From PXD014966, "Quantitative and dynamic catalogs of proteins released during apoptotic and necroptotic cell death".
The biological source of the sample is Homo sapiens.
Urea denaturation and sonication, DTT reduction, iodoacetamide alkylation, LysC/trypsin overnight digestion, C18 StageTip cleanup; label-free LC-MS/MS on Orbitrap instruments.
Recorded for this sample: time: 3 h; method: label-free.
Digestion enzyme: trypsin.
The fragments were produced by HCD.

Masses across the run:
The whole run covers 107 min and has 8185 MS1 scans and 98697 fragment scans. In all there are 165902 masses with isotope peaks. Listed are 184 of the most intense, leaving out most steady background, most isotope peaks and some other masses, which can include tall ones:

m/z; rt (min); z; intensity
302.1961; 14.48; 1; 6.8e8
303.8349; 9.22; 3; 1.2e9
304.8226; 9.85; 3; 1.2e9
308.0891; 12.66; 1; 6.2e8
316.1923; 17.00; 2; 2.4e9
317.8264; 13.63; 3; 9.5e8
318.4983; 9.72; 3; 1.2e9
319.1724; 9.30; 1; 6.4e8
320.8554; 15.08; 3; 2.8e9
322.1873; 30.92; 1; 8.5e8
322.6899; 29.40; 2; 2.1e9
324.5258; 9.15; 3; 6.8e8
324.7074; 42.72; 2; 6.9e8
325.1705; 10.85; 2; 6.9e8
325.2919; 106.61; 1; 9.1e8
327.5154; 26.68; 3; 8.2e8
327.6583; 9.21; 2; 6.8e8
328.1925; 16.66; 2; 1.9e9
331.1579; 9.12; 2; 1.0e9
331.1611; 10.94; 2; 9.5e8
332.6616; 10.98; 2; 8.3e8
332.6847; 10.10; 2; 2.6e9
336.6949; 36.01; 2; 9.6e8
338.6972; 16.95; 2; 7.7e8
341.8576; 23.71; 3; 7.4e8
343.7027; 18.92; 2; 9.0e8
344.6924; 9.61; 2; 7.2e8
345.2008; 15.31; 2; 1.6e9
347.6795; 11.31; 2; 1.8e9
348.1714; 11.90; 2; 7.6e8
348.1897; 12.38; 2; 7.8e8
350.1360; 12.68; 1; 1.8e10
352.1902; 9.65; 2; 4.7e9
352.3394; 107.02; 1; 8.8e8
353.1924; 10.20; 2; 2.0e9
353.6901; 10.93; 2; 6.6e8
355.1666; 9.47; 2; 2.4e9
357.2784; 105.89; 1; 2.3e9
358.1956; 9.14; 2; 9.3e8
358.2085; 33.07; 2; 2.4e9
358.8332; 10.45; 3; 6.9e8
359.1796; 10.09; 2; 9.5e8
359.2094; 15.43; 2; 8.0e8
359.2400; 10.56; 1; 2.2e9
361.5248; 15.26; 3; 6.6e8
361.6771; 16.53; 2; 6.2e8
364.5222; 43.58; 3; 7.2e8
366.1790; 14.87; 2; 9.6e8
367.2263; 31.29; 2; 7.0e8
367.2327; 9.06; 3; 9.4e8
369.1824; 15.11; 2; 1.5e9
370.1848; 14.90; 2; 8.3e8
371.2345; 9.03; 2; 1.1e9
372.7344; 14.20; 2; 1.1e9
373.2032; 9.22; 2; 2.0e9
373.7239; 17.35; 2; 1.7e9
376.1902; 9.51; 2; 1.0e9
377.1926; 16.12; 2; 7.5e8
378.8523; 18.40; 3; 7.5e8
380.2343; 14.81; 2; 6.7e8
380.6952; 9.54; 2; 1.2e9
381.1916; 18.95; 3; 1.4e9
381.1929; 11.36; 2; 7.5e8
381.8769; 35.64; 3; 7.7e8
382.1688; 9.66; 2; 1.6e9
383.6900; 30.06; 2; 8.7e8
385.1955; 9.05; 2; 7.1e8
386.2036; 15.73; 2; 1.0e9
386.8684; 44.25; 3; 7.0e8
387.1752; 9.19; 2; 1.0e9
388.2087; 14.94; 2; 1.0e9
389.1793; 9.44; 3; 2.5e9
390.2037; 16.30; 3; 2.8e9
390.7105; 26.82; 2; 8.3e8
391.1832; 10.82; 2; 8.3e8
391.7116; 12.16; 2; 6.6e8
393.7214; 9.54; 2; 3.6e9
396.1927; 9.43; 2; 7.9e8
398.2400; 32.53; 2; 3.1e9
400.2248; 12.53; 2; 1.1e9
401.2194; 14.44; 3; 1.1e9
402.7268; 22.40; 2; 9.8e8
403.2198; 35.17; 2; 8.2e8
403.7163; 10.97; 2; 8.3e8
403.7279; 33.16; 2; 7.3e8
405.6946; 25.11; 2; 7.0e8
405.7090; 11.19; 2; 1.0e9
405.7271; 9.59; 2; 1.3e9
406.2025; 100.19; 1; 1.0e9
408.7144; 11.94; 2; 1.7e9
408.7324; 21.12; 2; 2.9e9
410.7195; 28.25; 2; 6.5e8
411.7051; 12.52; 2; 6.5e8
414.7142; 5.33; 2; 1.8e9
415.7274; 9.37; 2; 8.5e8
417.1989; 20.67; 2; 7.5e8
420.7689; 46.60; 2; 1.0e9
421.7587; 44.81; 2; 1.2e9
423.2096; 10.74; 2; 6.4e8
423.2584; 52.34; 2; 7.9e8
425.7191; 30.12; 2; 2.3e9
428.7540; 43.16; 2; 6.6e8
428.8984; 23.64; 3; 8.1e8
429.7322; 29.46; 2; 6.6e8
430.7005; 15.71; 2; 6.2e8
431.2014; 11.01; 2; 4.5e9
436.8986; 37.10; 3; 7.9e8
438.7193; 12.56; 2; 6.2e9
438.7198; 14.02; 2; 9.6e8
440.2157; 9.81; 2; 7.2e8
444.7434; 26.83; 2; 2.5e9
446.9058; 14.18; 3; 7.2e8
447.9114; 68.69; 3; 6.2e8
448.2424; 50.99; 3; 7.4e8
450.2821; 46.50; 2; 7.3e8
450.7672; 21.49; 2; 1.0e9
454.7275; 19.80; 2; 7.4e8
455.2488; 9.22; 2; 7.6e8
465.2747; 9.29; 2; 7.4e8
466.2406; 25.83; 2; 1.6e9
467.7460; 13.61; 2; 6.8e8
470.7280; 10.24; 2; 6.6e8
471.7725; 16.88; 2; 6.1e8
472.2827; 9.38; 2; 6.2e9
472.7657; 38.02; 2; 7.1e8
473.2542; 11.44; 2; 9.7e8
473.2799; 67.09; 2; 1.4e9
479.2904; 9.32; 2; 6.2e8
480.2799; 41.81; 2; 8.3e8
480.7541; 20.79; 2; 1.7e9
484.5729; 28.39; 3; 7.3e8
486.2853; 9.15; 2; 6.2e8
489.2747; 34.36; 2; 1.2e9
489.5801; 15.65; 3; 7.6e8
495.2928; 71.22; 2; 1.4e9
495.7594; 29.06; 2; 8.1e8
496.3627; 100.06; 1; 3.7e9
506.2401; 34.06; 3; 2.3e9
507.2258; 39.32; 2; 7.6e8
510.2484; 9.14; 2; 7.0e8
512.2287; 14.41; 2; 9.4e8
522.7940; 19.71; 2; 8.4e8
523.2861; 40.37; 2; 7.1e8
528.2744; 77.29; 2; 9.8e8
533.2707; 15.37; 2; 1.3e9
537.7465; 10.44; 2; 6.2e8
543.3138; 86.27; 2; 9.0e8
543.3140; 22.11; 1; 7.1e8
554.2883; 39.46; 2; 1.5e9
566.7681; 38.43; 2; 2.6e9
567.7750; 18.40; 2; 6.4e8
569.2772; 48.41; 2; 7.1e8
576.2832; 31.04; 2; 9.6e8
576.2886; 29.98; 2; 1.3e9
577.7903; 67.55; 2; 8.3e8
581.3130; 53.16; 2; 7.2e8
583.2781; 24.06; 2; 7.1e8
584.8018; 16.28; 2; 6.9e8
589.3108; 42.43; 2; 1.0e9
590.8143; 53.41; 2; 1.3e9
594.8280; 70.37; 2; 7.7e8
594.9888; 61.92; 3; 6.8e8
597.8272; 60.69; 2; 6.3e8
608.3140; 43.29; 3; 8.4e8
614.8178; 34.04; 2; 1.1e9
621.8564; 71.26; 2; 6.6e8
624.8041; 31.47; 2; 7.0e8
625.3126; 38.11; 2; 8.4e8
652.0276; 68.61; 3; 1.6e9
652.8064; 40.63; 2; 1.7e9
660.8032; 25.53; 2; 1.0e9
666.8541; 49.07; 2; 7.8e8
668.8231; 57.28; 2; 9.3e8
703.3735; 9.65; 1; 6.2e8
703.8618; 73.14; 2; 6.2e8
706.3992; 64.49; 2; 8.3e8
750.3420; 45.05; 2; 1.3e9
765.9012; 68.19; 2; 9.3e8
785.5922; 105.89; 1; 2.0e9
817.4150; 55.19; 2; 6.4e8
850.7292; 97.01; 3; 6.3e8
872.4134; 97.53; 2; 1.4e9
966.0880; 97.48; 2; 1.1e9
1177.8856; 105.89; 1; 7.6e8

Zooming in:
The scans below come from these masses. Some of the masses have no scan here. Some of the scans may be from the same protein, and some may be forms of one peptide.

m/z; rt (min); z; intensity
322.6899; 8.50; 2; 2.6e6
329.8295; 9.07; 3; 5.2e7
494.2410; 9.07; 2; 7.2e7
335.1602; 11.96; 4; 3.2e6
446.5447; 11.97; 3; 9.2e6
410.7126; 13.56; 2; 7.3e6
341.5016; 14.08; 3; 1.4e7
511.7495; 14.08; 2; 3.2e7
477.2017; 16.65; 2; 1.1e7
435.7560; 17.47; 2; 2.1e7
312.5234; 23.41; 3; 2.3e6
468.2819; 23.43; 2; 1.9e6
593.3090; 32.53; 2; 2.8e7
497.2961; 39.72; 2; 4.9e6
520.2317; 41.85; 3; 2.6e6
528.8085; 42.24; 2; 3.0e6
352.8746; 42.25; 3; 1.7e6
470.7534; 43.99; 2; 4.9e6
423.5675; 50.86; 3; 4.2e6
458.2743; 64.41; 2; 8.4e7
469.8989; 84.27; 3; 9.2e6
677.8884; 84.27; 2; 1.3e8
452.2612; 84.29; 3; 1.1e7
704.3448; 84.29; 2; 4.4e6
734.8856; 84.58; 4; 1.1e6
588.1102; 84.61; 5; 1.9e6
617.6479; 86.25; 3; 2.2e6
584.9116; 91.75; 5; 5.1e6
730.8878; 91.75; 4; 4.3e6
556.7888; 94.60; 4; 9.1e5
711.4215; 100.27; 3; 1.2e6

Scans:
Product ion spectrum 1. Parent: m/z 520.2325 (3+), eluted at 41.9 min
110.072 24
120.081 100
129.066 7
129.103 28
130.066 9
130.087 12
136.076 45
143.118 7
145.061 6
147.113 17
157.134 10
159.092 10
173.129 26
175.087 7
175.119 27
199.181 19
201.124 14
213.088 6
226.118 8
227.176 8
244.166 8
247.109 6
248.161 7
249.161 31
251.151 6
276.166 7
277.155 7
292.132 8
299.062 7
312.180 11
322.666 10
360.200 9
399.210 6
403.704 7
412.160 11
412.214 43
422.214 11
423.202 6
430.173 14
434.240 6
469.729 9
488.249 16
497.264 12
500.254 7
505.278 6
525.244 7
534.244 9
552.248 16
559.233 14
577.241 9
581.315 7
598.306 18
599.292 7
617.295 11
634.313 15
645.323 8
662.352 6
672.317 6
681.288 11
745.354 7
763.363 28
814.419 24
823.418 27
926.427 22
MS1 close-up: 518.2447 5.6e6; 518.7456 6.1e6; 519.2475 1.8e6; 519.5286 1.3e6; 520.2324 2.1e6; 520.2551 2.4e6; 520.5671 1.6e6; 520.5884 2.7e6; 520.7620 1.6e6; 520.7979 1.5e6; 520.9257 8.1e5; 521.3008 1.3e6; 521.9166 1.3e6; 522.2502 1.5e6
Top hit: EYHFISTEEM[Oxidation]TR (prob. 0.99)
From: 55 kDa erythrocyte membrane protein (MPP1, Q00013)
Ions assigned: [(120.08, "immonium F"), (136.08, "immonium Y"), (175.12, "y1"), (110.07, "immonium H"), (488.25, "y4-64"), (552.25, "y4"), (430.17, "b3"), (559.23, "b4-18"), (412.16, "b3-18"), (681.29, "y5"), (577.24, "b4"), (276.17, "y2"), (672.32, "b5-18"), (423.20, "y3")]
Probably mixed in: IYEEAWTK, 2+, precursor 520.26. Ions: y1 147.11, y2 248.16, b2 277.16, y3 434.24, y4 505.28, y6 763.36, y7 926.43

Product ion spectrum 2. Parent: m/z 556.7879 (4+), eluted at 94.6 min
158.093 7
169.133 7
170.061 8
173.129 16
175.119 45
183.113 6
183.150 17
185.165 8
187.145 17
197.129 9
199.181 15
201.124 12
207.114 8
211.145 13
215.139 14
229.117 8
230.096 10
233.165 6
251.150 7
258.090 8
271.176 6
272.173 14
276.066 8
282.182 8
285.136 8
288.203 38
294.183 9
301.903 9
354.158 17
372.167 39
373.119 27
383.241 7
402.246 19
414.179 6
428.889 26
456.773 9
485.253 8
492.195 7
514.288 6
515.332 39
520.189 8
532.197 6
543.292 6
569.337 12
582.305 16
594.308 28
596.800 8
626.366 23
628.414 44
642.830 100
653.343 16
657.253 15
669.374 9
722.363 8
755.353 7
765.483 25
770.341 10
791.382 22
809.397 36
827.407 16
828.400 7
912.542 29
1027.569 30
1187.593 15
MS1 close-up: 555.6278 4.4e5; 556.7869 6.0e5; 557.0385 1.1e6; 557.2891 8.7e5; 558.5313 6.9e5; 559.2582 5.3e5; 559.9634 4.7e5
Top hit: SFHPLASSLPC[Carbamidomethyl]DFHLLNLR (prob. 0.99)
From: Alpha-mannosidase 2x (MAN2A2, P49641)
Ions assigned: [(642.83, "y10^2"), (175.12, "y1"), (628.41, "y5"), (515.33, "y4"), (372.17, "b3"), (288.20, "y2"), (809.40, "b8-18"), (1027.57, "y8"), (912.54, "y7"), (594.31, "y9^2"), (373.12, "internal PC[Carbamidomethyl]D"), (428.89, "y10^3"), (402.25, "y3"), (354.16, "b3-18"), (183.15, "internal PL-28"), (653.34, "b6"), (582.31, "b5"), (173.13, "internal SL-28"), (827.41, "b8"), (1187.59, "y9"), (211.15, "internal PL"), (201.12, "internal SL"), (230.10, "internal PC[Carbamidomethyl]-28"), (456.77, "y7^2"), (520.19, "internal PC[Carbamidomethyl]DF"), (722.36, "b7-18"), (285.14, "internal FH"), (258.09, "internal PC[Carbamidomethyl]"), (282.18, "internal PLA"), (276.07, "internal C[Carbamidomethyl]D"), (207.11, "a2"), (158.09, "y1-17"), (251.15, "internal HL"), (383.24, "y6^2"), (183.11, "internal SL-18"), (271.18, "y2-17"), (514.29, "y8^2")]

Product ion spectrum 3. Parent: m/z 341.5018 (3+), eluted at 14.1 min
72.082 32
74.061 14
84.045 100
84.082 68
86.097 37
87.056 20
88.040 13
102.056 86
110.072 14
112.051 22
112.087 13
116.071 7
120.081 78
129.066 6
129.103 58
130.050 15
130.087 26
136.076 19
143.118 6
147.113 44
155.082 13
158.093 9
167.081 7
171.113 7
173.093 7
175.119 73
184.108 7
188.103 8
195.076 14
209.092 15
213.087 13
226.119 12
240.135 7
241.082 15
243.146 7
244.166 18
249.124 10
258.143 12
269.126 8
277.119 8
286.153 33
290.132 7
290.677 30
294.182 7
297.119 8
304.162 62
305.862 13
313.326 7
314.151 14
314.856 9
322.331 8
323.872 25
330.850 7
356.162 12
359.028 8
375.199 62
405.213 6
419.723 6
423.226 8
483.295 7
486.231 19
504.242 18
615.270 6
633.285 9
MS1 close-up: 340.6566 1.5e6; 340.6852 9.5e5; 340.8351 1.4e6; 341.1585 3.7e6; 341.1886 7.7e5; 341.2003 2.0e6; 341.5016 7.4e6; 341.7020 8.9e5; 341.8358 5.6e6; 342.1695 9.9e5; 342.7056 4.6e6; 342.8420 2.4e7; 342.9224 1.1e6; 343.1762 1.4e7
Top hit: NKFEEAER (prob. 0.99)
From: Glucosidase 2 subunit beta (PRKCSH, P14314)
Ions assigned: [(84.05, "immonium E-18"), (102.06, "immonium E"), (120.08, "immonium F"), (175.12, "y1"), (84.08, "immonium K-17"), (375.20, "y3"), (304.16, "y2"), (286.15, "y2-18"), (87.06, "a1"), (486.23, "y4-18"), (504.24, "y4"), (112.09, "immonium R-17"), (226.12, "b2-17"), (158.09, "y1-17"), (633.29, "y5"), (188.10, "y3^2"), (243.15, "b2"), (405.21, "internal KFE"), (615.27, "y5-18")]

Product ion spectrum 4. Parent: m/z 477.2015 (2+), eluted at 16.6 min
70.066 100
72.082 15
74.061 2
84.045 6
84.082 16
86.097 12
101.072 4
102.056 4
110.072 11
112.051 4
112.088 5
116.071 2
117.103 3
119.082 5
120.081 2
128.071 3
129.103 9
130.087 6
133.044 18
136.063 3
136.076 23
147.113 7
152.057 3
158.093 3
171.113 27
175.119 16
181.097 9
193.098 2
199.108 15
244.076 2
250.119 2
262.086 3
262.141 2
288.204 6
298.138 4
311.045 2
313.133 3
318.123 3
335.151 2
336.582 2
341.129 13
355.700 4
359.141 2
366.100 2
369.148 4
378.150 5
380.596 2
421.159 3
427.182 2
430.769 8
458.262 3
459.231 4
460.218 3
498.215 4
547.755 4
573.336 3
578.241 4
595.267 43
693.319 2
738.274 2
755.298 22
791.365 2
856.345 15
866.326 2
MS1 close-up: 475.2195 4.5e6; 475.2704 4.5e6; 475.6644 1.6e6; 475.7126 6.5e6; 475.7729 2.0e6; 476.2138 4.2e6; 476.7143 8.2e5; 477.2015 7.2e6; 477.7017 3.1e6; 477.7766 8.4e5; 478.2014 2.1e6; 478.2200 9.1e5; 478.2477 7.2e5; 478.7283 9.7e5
Top hit: PTC[Carbamidomethyl]PYC[Carbamidomethyl]R (prob. 0.99)
From: Glutaredoxin-1 (GLRX, P35754)
Ions assigned: [(70.07, "immonium P"), (595.27, "y4"), (171.11, "a2"), (136.08, "immonium Y"), (755.30, "y5"), (133.04, "immonium C(cam)"), (175.12, "y1"), (856.35, "y6"), (199.11, "b2"), (341.13, "b3-18"), (181.10, "b2-18"), (112.09, "immonium R-17"), (378.15, "y5^2"), (298.14, "y4^2"), (498.22, "y3"), (578.24, "y4-17"), (318.12, "y2-17"), (158.09, "y1-17"), (421.16, "internal C[Carbamidomethyl]PY"), (262.09, "internal TC[Carbamidomethyl]"), (74.06, "immonium T"), (335.15, "y2"), (738.27, "y5-17"), (244.08, "internal TC[Carbamidomethyl]-18"), (359.14, "b3")]

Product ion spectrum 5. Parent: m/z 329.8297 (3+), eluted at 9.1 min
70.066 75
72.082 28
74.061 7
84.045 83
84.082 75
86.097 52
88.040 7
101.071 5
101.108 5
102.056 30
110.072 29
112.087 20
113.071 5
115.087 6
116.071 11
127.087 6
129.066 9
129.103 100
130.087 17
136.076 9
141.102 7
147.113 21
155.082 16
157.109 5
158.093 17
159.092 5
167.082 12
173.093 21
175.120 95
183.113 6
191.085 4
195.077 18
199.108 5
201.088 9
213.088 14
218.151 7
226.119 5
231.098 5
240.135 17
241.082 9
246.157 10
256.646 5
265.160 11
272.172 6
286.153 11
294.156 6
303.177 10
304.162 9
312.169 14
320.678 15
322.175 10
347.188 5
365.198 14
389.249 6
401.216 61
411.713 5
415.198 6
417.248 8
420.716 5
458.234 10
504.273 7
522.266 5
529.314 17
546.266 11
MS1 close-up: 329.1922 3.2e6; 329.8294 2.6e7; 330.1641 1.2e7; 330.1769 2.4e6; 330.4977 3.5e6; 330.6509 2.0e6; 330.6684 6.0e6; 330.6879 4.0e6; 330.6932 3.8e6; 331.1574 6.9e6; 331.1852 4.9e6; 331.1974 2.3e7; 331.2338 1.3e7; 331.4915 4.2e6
Top hit: EEAEKPER (prob. 0.99)
From: Glucosidase 2 subunit beta (PRKCSH, P14314)
Ions assigned: [(175.12, "y1"), (84.05, "immonium E-18"), (70.07, "immonium P"), (84.08, "immonium K-17"), (401.22, "y3"), (102.06, "a1"), (112.09, "immonium R-17"), (529.31, "y4"), (158.09, "y1-17"), (320.68, "y5-18^2"), (365.20, "y6^2"), (265.16, "y4^2"), (286.15, "y2-18"), (241.08, "b2-18"), (304.16, "y2"), (157.11, "y1-18"), (420.72, "y7-18^2"), (256.65, "y4-17^2"), (231.10, "a2"), (101.11, "immonium K")]

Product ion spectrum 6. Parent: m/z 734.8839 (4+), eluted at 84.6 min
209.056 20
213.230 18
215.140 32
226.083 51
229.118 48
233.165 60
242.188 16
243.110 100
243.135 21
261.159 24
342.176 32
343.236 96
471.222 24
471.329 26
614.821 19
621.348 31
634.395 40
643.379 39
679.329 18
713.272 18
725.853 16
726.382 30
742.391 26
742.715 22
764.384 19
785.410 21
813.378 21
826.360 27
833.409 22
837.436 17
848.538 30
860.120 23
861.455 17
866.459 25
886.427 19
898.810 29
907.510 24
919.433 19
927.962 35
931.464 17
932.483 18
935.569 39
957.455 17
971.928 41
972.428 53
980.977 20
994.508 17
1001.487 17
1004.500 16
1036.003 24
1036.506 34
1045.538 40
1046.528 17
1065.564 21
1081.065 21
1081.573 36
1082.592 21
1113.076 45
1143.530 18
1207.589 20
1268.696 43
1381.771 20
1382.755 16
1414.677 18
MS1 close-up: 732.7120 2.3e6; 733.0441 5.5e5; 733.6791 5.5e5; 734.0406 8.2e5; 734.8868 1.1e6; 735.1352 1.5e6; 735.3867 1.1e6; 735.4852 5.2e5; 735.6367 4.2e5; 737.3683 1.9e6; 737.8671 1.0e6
Top hit: NQVEIKPEM[Oxidation]IGHYLGEFSITYKPVK (prob. 0.98)
From: Small ribosomal subunit protein uS19 (RPS15, P62841)
Ions assigned: [(243.11, "b2"), (343.24, "y3"), (226.08, "b2-17"), (229.12, "internal VE"), (1113.08, "y19^2"), (1268.70, "y11"), (634.40, "y5"), (935.57, "y8"), (927.96, "b16^2"), (1036.51, "b18-17^2"), (342.18, "b3"), (215.14, "internal IT"), (848.54, "y7"), (898.81, "y23^3"), (742.39, "y19^3"), (471.33, "y4"), (1036.00, "b18-18^2"), (471.22, "b4"), (243.14, "internal EI"), (1381.77, "y12"), (919.43, "b16-17^2"), (1001.49, "b17^2"), (861.46, "y15-17^2"), (242.19, "internal IK")]

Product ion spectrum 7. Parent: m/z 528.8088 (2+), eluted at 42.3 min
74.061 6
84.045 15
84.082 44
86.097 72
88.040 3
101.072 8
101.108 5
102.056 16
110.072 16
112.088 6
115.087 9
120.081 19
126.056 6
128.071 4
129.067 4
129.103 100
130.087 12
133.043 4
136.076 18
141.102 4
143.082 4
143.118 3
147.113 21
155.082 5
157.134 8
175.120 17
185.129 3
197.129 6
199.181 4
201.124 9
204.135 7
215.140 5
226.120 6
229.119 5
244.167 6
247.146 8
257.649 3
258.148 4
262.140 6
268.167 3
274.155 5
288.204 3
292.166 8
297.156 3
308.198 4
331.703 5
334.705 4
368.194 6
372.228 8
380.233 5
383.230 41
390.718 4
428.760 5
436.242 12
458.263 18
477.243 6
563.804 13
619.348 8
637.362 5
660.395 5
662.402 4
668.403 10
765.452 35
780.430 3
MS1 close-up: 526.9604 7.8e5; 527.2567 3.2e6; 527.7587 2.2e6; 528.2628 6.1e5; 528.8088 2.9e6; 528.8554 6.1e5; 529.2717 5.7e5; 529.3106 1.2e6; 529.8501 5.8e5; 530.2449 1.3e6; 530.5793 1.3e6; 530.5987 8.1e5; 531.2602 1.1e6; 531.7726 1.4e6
Top hit: KYPPLPVDK (prob. 0.98)
From: Receptor-type tyrosine-protein phosphatase alpha (PTPRA, P18433)
Ions assigned: [(129.10, "y1-18"), (86.10, "immonium L/I"), (84.08, "immonium K-17"), (383.23, "y7^2"), (765.45, "y7"), (147.11, "y1"), (458.26, "y4"), (136.08, "immonium Y"), (130.09, "y1-17"), (668.40, "y6"), (292.17, "b2"), (619.35, "internal PPLPVD"), (262.14, "y2"), (274.16, "b2-18"), (101.11, "a1"), (308.20, "internal PPL"), (334.71, "y6^2"), (88.04, "immonium D")]

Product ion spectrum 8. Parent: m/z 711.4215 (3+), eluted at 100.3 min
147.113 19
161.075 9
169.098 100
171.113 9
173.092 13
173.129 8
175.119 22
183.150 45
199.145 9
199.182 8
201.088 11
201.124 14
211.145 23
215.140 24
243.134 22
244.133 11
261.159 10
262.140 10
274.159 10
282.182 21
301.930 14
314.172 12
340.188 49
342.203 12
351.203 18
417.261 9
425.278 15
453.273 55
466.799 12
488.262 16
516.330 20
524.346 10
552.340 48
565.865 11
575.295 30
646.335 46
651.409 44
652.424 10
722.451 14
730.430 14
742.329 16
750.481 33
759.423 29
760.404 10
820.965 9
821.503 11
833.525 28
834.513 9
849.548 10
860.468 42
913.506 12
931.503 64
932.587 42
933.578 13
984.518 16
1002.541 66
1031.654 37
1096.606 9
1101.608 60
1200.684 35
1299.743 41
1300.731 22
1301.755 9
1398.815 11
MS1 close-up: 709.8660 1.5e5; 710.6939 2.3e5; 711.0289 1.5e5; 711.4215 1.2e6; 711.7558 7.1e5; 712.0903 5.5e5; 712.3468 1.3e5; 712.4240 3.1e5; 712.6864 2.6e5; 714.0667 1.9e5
Top hit: APIPIELVVVVAATLASHFGK (prob. 0.99)
From: Sulfate transporter (SLC26A2, P50443)
Ions assigned: [(169.10, "b2"), (1002.54, "y10"), (931.50, "y9"), (1101.61, "y11"), (453.27, "internal IPIE"), (340.19, "internal PIE"), (552.34, "internal PIELV"), (646.34, "y6"), (183.15, "internal PI-28"), (651.41, "internal PIELVV"), (932.59, "b9"), (860.47, "y8"), (1299.74, "y13"), (1031.65, "b10"), (1200.68, "y12"), (575.30, "y5"), (759.42, "y7"), (833.53, "b8"), (215.14, "internal TL"), (211.15, "internal PI"), (243.13, "internal IE"), (282.18, "b3"), (147.11, "y1"), (351.20, "y3"), (984.52, "y10-18"), (488.26, "y4"), (173.09, "internal AT"), (342.20, "internal ELV"), (1398.82, "y14"), (199.15, "internal VV"), (171.11, "internal VA"), (820.97, "y16^2")]

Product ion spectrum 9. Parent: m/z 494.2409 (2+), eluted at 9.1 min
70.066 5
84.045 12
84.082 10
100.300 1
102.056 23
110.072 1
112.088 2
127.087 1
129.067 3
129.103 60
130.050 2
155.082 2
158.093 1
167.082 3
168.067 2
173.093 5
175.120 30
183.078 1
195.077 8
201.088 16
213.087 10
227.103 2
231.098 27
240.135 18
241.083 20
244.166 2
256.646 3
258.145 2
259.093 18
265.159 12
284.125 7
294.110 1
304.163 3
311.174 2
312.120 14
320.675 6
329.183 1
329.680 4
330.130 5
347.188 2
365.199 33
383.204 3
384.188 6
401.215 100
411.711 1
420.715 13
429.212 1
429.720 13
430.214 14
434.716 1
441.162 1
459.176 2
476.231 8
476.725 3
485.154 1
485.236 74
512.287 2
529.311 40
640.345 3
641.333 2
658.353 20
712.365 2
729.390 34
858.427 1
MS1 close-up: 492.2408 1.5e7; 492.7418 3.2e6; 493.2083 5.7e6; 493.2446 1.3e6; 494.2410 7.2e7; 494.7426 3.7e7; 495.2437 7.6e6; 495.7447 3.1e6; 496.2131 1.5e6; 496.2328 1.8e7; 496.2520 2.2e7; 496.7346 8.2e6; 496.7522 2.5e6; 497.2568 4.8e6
The same neutral mass as scan 5, at another charge and at about the same time. Shared peaks include scan 5's y1, y2, y3, y4, y4^2 and y6^2.
Top hit: EEAEKPER (prob. 0.99)
From: Glucosidase 2 subunit beta (PRKCSH, P14314)
Ions assigned: [(401.22, "y3"), (485.24, "p-18^2"), (529.31, "y4"), (729.39, "y6"), (365.20, "y6^2"), (175.12, "y1"), (231.10, "a2"), (102.06, "a1"), (241.08, "b2-18"), (658.35, "y5"), (240.14, "internal EK-18"), (259.09, "b2"), (201.09, "internal EA"), (312.12, "b3-18"), (429.72, "y7^2"), (420.72, "y7-18^2"), (265.16, "y4^2"), (84.05, "immonium E-18"), (84.08, "immonium K-17"), (320.68, "y5-18^2"), (384.19, "y3-17"), (330.13, "b3"), (173.09, "internal EA-28"), (70.07, "immonium P"), (329.68, "y5^2"), (304.16, "y2"), (256.65, "y4-17^2"), (640.35, "y5-18"), (383.20, "y3-18"), (512.29, "y4-17"), (258.15, "internal EK"), (227.10, "internal PE"), (112.09, "immonium R-17"), (712.37, "y6-17"), (311.17, "internal AEK-18"), (459.18, "b4"), (641.33, "y5-17"), (441.16, "b4-18"), (183.08, "internal EA-18"), (858.43, "y7"), (158.09, "y1-17"), (329.18, "internal AEK")]

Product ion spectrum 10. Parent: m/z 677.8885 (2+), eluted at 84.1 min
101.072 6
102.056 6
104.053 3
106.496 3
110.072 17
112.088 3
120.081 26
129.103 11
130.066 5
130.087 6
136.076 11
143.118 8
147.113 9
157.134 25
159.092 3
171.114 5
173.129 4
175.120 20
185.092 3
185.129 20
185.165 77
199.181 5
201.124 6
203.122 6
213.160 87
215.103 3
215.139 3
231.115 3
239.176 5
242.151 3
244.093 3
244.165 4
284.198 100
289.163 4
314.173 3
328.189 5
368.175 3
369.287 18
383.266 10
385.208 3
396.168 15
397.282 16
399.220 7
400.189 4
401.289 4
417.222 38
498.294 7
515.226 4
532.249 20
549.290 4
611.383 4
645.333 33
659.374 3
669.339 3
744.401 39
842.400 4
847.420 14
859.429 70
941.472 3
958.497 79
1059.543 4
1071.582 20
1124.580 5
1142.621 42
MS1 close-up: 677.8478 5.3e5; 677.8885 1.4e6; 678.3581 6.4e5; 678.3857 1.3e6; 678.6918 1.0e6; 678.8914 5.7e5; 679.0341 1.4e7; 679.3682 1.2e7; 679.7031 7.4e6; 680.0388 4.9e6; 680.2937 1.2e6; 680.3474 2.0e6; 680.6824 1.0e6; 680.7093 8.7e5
Top hit: LVAIVDVIDQNR (prob. 0.99)
From: Large ribosomal subunit protein eL14 (RPL14, P50914)
Ions assigned: [(284.20, "b3"), (213.16, "b2"), (958.50, "y8"), (185.17, "a2"), (859.43, "y7"), (1142.62, "y10"), (744.40, "y6"), (417.22, "y3"), (645.33, "y5"), (157.13, "internal AI-28"), (1071.58, "y9"), (185.13, "internal AI"), (175.12, "y1"), (532.25, "y4"), (369.29, "a4"), (397.28, "b4"), (383.27, "internal VAIV"), (143.12, "internal VA-28"), (101.07, "immonium Q"), (171.11, "internal VA"), (328.19, "internal IVD"), (289.16, "y2"), (842.40, "y7-17"), (611.38, "b6"), (515.23, "y4-17"), (314.17, "internal VDV"), (215.10, "internal VD"), (244.09, "internal DQ"), (941.47, "y8-17"), (112.09, "immonium R-17")]

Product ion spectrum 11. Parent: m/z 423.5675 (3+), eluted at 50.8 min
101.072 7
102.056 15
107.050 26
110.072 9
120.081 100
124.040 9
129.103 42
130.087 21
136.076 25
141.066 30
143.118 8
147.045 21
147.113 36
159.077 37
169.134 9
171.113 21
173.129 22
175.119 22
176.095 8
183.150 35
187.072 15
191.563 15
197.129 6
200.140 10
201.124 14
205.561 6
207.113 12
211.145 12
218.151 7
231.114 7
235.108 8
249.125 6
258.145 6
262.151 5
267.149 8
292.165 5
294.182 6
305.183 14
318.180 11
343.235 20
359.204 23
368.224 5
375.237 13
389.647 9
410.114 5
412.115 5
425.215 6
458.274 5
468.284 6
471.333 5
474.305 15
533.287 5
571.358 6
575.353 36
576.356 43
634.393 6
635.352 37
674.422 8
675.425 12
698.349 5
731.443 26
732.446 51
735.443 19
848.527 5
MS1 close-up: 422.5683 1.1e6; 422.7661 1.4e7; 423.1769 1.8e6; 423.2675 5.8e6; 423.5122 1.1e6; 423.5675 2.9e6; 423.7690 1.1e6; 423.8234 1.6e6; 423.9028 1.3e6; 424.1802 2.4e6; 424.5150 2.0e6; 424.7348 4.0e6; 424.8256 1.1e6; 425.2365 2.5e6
Relative to scan 6, the neutral mass is about 1667.83 Da lighter. The peaks in common include scan 6's y3, y4, y5 and y7.
Top hit: GEFSITYKPVK (prob. 0.99)
From: Small ribosomal subunit protein uS19 (RPS15, P62841)
Ions assigned: [(120.08, "immonium F"), (129.10, "y1-18"), (159.08, "a2"), (147.11, "y1"), (136.08, "immonium Y"), (130.09, "y1-17"), (343.24, "y3"), (735.44, "y6"), (187.07, "b2"), (102.06, "immonium E"), (468.28, "y8^2"), (634.39, "y5"), (368.22, "y6^2"), (471.33, "y4"), (848.53, "y7")]

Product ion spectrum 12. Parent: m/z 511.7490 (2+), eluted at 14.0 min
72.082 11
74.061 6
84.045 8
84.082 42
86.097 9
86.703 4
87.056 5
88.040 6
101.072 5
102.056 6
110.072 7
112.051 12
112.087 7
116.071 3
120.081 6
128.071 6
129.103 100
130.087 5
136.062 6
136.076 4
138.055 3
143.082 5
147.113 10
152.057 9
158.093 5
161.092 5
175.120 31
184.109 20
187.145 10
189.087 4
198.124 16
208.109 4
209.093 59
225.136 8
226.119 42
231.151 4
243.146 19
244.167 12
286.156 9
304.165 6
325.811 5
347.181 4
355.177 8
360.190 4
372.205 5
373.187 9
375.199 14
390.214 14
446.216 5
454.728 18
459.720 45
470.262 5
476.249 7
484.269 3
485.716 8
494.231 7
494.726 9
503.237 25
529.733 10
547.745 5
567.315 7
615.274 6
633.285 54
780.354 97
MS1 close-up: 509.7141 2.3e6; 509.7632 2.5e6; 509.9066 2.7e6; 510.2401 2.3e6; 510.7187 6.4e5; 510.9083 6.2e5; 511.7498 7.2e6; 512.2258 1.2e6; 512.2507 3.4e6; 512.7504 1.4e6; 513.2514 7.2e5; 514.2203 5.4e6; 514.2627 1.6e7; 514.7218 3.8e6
The same neutral mass as scan 3, in a different charge state and at about the same time. The peaks in common include scan 3's b2, y1, y2, y3 and y5.
Top hit: NKFEEAER (prob. 0.99)
From: Glucosidase 2 subunit beta (PRKCSH, P14314)
Ions assigned: [(780.35, "y6"), (633.29, "y5"), (84.08, "immonium K-17"), (226.12, "b2-17"), (175.12, "y1"), (503.24, "p-17^2"), (243.15, "b2"), (454.73, "y7^2"), (390.21, "b3"), (375.20, "y3"), (373.19, "b3-17"), (225.14, "b2-18"), (84.05, "immonium E-18"), (112.09, "immonium R-17"), (120.08, "immonium F"), (102.06, "immonium E"), (304.17, "y2"), (615.27, "y5-18"), (158.09, "y1-17"), (446.22, "y7-17^2"), (87.06, "a1"), (372.21, "b3-18")]

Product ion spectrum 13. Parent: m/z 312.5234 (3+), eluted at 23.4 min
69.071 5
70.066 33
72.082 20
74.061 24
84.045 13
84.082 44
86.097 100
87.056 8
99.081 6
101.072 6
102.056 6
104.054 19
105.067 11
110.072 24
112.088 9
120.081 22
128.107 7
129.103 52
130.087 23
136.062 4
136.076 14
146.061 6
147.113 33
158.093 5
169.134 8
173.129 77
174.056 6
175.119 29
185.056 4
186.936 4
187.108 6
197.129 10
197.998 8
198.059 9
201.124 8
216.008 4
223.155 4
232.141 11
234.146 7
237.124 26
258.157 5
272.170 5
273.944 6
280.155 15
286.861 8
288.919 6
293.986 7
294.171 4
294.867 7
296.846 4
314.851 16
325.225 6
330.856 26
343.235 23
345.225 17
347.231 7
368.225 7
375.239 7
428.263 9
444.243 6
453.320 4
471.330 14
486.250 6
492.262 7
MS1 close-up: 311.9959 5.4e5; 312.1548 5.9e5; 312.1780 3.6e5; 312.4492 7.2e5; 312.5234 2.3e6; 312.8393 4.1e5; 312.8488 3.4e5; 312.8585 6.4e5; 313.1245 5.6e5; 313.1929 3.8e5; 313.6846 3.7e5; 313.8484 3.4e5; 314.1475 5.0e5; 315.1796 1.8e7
Against scan 11, this peptide measures about 333.13 Da lighter. Shared peaks include that scan's y1, y3, y4 and y6^2.
Top hit: SITYKPVK (prob. 0.90)
From: Small ribosomal subunit protein uS19 (RPS15, P62841)
Ions assigned: [(86.10, "immonium L/I"), (173.13, "a2"), (129.10, "y1-18"), (84.08, "immonium K-17"), (70.07, "immonium P"), (147.11, "y1"), (74.06, "y1^2"), (343.24, "y3"), (130.09, "y1-17"), (72.08, "immonium V"), (136.08, "immonium Y"), (471.33, "y4"), (201.12, "b2"), (368.23, "y6^2"), (325.23, "y3-18"), (453.32, "y4-18")]

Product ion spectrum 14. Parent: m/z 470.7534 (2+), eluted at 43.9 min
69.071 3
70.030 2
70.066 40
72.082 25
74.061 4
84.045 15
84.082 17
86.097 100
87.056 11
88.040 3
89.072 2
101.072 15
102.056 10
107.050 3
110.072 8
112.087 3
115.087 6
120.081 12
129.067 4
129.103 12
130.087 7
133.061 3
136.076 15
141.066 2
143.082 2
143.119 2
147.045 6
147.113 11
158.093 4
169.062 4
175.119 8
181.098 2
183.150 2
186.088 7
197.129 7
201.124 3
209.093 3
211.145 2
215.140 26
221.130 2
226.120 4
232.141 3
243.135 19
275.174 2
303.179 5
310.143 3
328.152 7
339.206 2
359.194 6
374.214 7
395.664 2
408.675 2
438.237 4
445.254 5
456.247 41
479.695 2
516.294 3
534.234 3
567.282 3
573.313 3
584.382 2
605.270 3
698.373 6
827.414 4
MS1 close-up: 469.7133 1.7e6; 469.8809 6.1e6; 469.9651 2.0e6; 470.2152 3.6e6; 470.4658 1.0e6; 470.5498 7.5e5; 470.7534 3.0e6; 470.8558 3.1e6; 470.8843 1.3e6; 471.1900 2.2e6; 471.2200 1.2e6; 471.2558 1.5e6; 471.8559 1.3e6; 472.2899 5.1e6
Top hit: IELEPPDK (prob. 0.99)
From: HEAT repeat-containing protein 1 (HEATR1, Q9H583)
Ions assigned: [(86.10, "immonium L/I"), (456.25, "y4"), (70.07, "immonium P"), (215.14, "a2"), (243.14, "b2"), (84.08, "immonium K-17"), (84.05, "immonium E-18"), (129.10, "y1-18"), (147.11, "y1"), (102.06, "immonium E"), (130.09, "y1-17"), (359.19, "y3"), (698.37, "y6"), (438.24, "y4-18"), (827.41, "y7"), (88.04, "immonium D"), (567.28, "y5-18"), (310.14, "internal PPD")]

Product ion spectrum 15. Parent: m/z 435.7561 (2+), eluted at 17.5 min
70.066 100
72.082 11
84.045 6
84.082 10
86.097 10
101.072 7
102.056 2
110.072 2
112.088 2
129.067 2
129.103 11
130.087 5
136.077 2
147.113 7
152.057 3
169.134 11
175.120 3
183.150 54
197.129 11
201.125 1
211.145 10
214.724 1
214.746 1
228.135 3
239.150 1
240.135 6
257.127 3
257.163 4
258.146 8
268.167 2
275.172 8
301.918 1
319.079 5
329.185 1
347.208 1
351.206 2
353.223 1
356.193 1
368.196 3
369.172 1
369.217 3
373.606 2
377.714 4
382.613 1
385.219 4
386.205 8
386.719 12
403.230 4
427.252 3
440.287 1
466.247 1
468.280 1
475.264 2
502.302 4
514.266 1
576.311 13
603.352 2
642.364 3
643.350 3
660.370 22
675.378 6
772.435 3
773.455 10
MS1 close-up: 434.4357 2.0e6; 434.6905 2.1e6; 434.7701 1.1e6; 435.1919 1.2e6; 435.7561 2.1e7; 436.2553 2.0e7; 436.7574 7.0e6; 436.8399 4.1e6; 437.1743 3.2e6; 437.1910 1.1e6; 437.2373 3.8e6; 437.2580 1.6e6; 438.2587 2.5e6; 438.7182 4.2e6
Top hit: PLGTVQQK (prob. 0.99)
From: HEAT repeat-containing protein 1 (HEATR1, Q9H583)
Ions assigned: [(70.07, "immonium P"), (183.15, "a2"), (660.37, "y6"), (129.10, "y1-18"), (72.08, "immonium V"), (84.08, "immonium K-17"), (211.15, "b2"), (773.46, "y7"), (86.10, "immonium L/I"), (386.21, "y3-17"), (275.17, "y2"), (258.15, "y2-17"), (147.11, "y1"), (101.07, "immonium Q"), (84.05, "immonium Q-17"), (130.09, "y1-17"), (502.30, "y4"), (257.16, "y2-18"), (385.22, "y3-18"), (403.23, "y3"), (257.13, "internal QQ"), (643.35, "y6-17"), (369.22, "b4"), (228.14, "internal VQ"), (642.36, "y6-18"), (268.17, "b3"), (603.35, "y5"), (351.21, "b4-18"), (329.19, "internal TVQ"), (468.28, "b5"), (356.19, "internal VQQ"), (201.13, "internal TV"), (440.29, "a5")]

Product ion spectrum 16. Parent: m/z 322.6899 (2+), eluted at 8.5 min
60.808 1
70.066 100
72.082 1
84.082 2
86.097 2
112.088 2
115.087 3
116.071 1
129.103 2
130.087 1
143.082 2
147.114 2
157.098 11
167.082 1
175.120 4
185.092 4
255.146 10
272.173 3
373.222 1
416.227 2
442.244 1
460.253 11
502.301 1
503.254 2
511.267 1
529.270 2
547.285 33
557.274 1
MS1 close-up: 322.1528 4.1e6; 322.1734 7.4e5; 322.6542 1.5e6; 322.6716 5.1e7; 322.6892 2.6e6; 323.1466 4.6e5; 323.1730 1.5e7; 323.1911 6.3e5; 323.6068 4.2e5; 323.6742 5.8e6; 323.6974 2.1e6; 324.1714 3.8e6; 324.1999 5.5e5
Top hit: AAAAAAAK (prob. 0.90)
From: Large ribosomal subunit protein eL14 (RPL14, P50914) (or a close relative)
Ions assigned: [(115.09, "a2"), (84.08, "immonium K-17"), (147.11, "y1"), (143.08, "b2"), (129.10, "y1-18"), (130.09, "y1-17"), (502.30, "y6")]

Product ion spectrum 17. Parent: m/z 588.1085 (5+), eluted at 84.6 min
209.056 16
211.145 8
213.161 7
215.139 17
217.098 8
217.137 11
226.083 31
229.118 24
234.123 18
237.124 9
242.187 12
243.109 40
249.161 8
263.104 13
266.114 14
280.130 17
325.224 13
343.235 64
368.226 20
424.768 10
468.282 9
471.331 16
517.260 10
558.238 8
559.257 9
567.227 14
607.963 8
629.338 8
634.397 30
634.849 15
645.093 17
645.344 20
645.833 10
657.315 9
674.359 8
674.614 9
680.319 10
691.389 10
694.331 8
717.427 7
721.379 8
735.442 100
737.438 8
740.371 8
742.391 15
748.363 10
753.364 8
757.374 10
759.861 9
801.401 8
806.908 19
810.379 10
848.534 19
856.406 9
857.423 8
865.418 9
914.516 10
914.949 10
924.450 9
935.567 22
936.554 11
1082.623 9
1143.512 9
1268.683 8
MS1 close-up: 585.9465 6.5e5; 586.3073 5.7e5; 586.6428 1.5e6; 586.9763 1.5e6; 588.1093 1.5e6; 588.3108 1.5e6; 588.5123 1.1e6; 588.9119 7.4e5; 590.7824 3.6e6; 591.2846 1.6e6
Same neutral mass as scan 6, in a different charge state and at about the same time. Recurring here: that scan's b2, y3, y4, y5, y7, y8, y11 and y19^3.
Top hit: NQVEIKPEM[Oxidation]IGHYLGEFSITYKPVK (prob. 0.90)
From: Small ribosomal subunit protein uS19 (RPS15, P62841)
Ions assigned: [(735.44, "y6"), (343.24, "y3"), (243.11, "b2"), (226.08, "b2-17"), (634.40, "y5"), (229.12, "internal VE"), (935.57, "y8"), (368.23, "y6^2"), (848.53, "y7"), (215.14, "internal IT"), (471.33, "y4"), (634.85, "y11^2"), (742.39, "y19^3"), (325.22, "y3-18"), (242.19, "internal IK"), (424.77, "y7^2"), (691.39, "y12^2"), (1082.62, "y9"), (468.28, "y8^2"), (1268.68, "y11"), (717.43, "y6-18")]

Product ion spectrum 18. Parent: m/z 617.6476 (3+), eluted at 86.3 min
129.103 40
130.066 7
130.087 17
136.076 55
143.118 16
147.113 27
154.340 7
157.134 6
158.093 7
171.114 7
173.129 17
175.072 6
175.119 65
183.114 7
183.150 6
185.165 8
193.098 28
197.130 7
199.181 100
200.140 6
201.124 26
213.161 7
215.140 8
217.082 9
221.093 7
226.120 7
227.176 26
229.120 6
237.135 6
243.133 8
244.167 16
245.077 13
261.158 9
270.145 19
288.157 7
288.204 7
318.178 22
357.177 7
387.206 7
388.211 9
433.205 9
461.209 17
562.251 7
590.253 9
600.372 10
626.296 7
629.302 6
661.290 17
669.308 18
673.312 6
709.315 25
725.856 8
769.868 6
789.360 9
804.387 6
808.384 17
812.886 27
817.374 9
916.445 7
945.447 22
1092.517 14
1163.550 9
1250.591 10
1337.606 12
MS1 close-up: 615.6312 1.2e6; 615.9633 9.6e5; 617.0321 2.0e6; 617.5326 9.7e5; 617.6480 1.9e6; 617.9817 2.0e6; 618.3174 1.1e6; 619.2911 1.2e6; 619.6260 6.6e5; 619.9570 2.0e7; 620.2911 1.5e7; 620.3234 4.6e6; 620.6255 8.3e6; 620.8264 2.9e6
Top hit: IISSLSSAFHVFEDGNK (prob. 0.99)
From: Mitotic checkpoint serine/threonine-protein kinase BUB1 (BUB1, O43683)
Ions assigned: [(199.18, "a2"), (129.10, "y1-18"), (147.11, "y1"), (812.89, "y15^2"), (227.18, "b2"), (709.32, "y6"), (945.45, "y8"), (318.18, "y3"), (270.15, "internal ISS-18"), (669.31, "y12^2"), (130.09, "y1-17"), (808.38, "y7"), (1092.52, "y9"), (1337.61, "y12"), (1250.59, "y11"), (1163.55, "y10"), (261.16, "y2"), (433.21, "y4"), (725.86, "y13^2"), (288.16, "internal ISS"), (562.25, "y5")]

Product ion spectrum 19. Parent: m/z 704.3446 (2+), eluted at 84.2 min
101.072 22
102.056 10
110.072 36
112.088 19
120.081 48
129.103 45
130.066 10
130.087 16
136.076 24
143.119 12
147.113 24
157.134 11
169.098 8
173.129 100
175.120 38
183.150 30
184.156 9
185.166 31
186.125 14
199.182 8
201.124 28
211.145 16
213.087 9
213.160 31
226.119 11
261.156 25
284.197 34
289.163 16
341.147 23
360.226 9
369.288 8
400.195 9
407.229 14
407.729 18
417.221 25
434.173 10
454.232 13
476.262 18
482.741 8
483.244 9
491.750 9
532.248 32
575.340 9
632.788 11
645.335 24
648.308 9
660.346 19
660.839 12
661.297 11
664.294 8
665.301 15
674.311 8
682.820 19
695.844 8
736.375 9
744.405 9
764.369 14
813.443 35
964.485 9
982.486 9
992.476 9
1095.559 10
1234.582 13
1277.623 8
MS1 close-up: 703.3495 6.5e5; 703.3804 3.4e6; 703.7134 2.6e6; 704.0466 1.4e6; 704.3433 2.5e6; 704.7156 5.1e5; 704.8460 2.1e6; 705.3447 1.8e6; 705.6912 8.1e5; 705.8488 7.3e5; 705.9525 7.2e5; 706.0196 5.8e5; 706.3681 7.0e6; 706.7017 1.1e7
Against scan 10, the neutral mass is about 52.91 Da heavier. The peaks in common include that scan's b2, b3, y1, y2, y3, y4, y5 and y6. Shifted by that mass: scan 10's b6 to 664.29.
Top hit: LVAIVDVIDQNR with an iron(III) ion in place of three protons (+52.911 Da); the site is not settled (prob. 0.90)
From: Large ribosomal subunit protein eL14 (RPL14, P50914)
Ions assigned: [(175.12, "y1"), (284.20, "b3"), (532.25, "y4"), (213.16, "b2"), (185.17, "a2"), (417.22, "y3"), (645.34, "y5"), (101.07, "immonium Q"), (112.09, "immonium R-17"), (289.16, "y2"), (400.20, "y3-17"), (744.41, "y6"), (664.29, "b6")]

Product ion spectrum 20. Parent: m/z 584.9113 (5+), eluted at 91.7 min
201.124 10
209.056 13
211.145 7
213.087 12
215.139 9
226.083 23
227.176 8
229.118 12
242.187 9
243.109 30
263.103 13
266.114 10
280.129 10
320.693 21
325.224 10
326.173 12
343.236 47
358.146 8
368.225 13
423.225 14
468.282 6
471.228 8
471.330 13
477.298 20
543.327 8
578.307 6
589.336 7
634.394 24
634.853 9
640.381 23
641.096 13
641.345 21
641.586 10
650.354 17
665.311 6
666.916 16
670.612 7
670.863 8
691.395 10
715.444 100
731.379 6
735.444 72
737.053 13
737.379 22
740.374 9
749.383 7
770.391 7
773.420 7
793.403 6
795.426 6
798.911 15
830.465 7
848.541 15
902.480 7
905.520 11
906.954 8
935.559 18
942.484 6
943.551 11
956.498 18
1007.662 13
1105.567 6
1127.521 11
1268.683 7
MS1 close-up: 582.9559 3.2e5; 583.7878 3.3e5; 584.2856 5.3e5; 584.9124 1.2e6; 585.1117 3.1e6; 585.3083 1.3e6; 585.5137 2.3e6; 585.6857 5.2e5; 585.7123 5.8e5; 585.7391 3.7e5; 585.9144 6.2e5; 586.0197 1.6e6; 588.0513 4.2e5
Relative to scan 17, this peptide measures about 15.99 Da lighter. The peaks in common include that scan's y5, y6, y6^2, y8, y8^2, y11, y11^2 and y12^2. Shifted by that mass, divided by the ion's charge: scan 17's y19^3 to 737.05.
Top hit: NQVEIKPEMIGHYLGEFSITYKPVK (prob. 0.90)
From: Small ribosomal subunit protein uS19 (RPS15, P62841)
Ions assigned: [(735.44, "y6"), (343.24, "y3"), (243.11, "b2"), (634.39, "y5"), (226.08, "b2-17"), (935.56, "y8"), (737.05, "y19^3"), (471.33, "y4"), (368.23, "y6^2"), (691.40, "y12^2"), (325.22, "y3-18"), (634.85, "y11^2"), (358.15, "internal PEM"), (471.23, "internal PEMI"), (1268.68, "y11"), (770.39, "b13^2"), (468.28, "y8^2"), (665.31, "internal PEMIGH")]

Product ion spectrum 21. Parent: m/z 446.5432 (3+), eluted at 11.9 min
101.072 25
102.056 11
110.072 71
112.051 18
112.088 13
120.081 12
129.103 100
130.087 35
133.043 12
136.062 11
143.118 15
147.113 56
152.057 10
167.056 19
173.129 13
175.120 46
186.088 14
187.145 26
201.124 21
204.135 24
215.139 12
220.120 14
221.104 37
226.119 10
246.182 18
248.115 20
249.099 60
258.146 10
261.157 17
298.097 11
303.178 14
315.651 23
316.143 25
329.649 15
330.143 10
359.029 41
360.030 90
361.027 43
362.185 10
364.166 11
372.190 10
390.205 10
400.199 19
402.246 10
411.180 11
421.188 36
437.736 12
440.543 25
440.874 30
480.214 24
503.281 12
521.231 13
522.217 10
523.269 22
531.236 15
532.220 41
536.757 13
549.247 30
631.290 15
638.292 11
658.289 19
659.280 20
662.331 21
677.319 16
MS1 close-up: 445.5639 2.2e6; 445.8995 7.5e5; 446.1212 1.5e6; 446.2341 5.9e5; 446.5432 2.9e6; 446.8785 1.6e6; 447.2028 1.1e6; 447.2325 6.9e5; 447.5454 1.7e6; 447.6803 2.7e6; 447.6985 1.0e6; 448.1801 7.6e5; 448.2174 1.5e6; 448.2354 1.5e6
Top hit: QHIC[Carbamidomethyl]HIQGC[Carbamidomethyl]GK (prob. 0.99)
From: Transcription factor Sp1 (SP1, P08047)
Ions assigned: [(129.10, "y1-18"), (110.07, "immonium H"), (249.10, "b2-17"), (147.11, "y1"), (532.22, "y5-17"), (421.19, "y4"), (130.09, "y1-17"), (549.25, "y5"), (440.87, "p-17^3"), (440.54, "p-18^3"), (101.07, "a1"), (480.21, "y8^2"), (204.14, "y2"), (662.33, "y6"), (248.12, "b2-18"), (659.28, "b5-17"), (658.29, "b5-18"), (400.20, "y7^2"), (329.65, "b5-18^2"), (186.09, "internal QG"), (536.76, "y9^2"), (521.23, "b4-18"), (133.04, "immonium C(cam)"), (298.10, "internal C[Carbamidomethyl]H"), (411.18, "internal HIC[Carbamidomethyl]"), (364.17, "y3"), (522.22, "b4-17"), (362.19, "b3-17"), (330.14, "b5-17^2")]

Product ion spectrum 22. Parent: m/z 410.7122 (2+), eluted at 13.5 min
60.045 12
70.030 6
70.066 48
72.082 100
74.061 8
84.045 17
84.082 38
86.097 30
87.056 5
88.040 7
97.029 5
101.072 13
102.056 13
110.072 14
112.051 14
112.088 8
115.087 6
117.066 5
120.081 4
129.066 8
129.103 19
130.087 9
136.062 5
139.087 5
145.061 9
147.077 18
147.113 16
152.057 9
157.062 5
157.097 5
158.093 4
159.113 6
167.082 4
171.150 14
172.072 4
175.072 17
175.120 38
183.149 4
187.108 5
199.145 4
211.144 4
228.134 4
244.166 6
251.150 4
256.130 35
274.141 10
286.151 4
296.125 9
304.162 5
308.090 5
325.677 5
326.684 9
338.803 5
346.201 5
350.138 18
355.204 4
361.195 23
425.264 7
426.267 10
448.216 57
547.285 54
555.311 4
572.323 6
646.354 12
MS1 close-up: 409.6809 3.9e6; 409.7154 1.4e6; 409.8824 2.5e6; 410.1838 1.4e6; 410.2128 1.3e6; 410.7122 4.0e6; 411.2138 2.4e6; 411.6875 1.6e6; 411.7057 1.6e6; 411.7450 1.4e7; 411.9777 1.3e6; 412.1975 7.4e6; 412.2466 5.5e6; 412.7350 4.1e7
Top hit: SSVVGSER (prob. 0.99)
From: NF-kappa-B essential modulator (IKBKG, Q9Y6K9)
Ions assigned: [(72.08, "immonium V"), (448.22, "y4"), (547.29, "y5"), (175.12, "y1"), (256.13, "b3-18"), (129.10, "internal VG-28"), (147.08, "a2"), (175.07, "b2"), (84.05, "immonium E-18"), (171.15, "internal VV-28"), (102.06, "immonium E"), (60.05, "a1"), (646.35, "y6"), (274.14, "b3"), (145.06, "internal GS"), (112.09, "immonium R-17"), (159.11, "internal SV-28"), (187.11, "internal SV"), (117.07, "internal GS-28"), (304.16, "y2"), (157.10, "internal VG"), (157.06, "b2-18"), (158.09, "y1-17"), (286.15, "y2-18"), (199.15, "internal VV")]

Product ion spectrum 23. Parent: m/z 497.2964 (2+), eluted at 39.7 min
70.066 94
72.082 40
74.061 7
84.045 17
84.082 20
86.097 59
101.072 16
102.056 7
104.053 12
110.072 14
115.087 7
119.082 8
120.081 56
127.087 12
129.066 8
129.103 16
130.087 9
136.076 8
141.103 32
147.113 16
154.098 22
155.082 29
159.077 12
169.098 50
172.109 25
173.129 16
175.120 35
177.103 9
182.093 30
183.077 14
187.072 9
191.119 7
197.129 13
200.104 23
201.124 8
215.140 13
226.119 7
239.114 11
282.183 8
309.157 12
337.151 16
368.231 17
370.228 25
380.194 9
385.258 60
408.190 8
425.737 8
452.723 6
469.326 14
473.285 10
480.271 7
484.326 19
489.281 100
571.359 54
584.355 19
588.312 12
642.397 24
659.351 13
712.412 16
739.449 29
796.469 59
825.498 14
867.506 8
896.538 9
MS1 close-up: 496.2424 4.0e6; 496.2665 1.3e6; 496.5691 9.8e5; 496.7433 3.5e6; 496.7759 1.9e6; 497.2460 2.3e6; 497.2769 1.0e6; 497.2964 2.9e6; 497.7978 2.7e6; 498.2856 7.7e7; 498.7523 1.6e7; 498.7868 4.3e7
Top hit: PALQAQPLR (prob. 0.99)
From: Histone-lysine N-methyltransferase EHMT1 (EHMT1, Q9H9B1)
Ions assigned: [(70.07, "immonium P"), (385.26, "y3"), (86.10, "immonium L/I"), (169.10, "b2"), (175.12, "y1"), (141.10, "a2"), (584.36, "y5"), (84.05, "immonium Q-17"), (368.23, "y3-17"), (101.07, "immonium Q"), (712.41, "y6"), (825.50, "y7"), (896.54, "y8"), (282.18, "b3")]

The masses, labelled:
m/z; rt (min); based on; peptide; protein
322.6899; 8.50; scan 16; AAAAAAAK; RPL14 (or a close relative)
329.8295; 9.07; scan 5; EEAEKPER; PRKCSH
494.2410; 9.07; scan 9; EEAEKPER; PRKCSH
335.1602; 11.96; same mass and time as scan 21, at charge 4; QHIC[Carbamidomethyl]HIQGC[Carbamidomethyl]GK; SP1
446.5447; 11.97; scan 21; QHIC[Carbamidomethyl]HIQGC[Carbamidomethyl]GK; SP1
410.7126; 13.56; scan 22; SSVVGSER; IKBKG
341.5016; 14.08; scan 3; NKFEEAER; PRKCSH
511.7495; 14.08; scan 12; NKFEEAER; PRKCSH
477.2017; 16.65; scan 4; PTC[Carbamidomethyl]PYC[Carbamidomethyl]R; GLRX
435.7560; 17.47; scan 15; PLGTVQQK; HEATR1
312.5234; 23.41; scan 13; SITYKPVK; RPS15
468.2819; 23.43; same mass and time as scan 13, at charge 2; SITYKPVK; RPS15
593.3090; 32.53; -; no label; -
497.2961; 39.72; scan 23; PALQAQPLR; EHMT1
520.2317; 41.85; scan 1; EYHFISTEEM[Oxidation]TR; MPP1
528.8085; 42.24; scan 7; KYPPLPVDK; PTPRA
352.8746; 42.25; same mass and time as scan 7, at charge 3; KYPPLPVDK; PTPRA
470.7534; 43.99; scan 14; IELEPPDK; HEATR1
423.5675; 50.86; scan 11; GEFSITYKPVK; RPS15
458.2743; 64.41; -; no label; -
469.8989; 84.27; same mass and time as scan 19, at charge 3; LVAIVDVIDQNR plus an iron(III) ion in place of three protons (+52.911 Da), site not determined; RPL14
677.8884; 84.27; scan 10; LVAIVDVIDQNR; RPL14
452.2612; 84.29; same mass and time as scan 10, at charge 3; LVAIVDVIDQNR; RPL14
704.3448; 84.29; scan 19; LVAIVDVIDQNR with an iron(III) ion in place of three protons (+52.911 Da) (unlocalised); RPL14
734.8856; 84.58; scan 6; NQVEIKPEM[Oxidation]IGHYLGEFSITYKPVK; RPS15
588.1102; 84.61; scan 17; NQVEIKPEM[Oxidation]IGHYLGEFSITYKPVK; RPS15
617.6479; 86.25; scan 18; IISSLSSAFHVFEDGNK; BUB1
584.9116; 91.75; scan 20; NQVEIKPEMIGHYLGEFSITYKPVK; RPS15
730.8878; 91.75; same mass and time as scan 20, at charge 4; NQVEIKPEMIGHYLGEFSITYKPVK; RPS15
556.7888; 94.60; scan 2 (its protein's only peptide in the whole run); SFHPLASSLPC[Carbamidomethyl]DFHLLNLR; MAN2A2 (rests on one peptide)
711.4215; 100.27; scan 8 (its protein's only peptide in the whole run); APIPIELVVVVAATLASHFGK; SLC26A2 (rests on one peptide)

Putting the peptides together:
- Scans 3, 5, 9 and 12: 2 peptides of Glucosidase 2 subunit beta (PRKCSH, P14314). These scans cover residues 181-188 and 375-382 of its 528 residues.
- Scans 6, 11, 13, 17 and 20: 3 peptides of Small ribosomal subunit protein uS19 (RPS15, P62841). These scans cover residues 103-127 of its 145 residues.
- Scans 10, 16 and 19: 2 peptides of Large ribosomal subunit protein eL14 (RPL14, P50914). These scans cover residues 24-35 and 153-160 of its 215 residues. 1 of the peptides could also come from a close relative.
- Scans 14 and 15: 2 peptides of HEAT repeat-containing protein 1 (HEATR1, Q9H583). These scans cover residues 1163-1170 and 1173-1180 of its 2144 residues.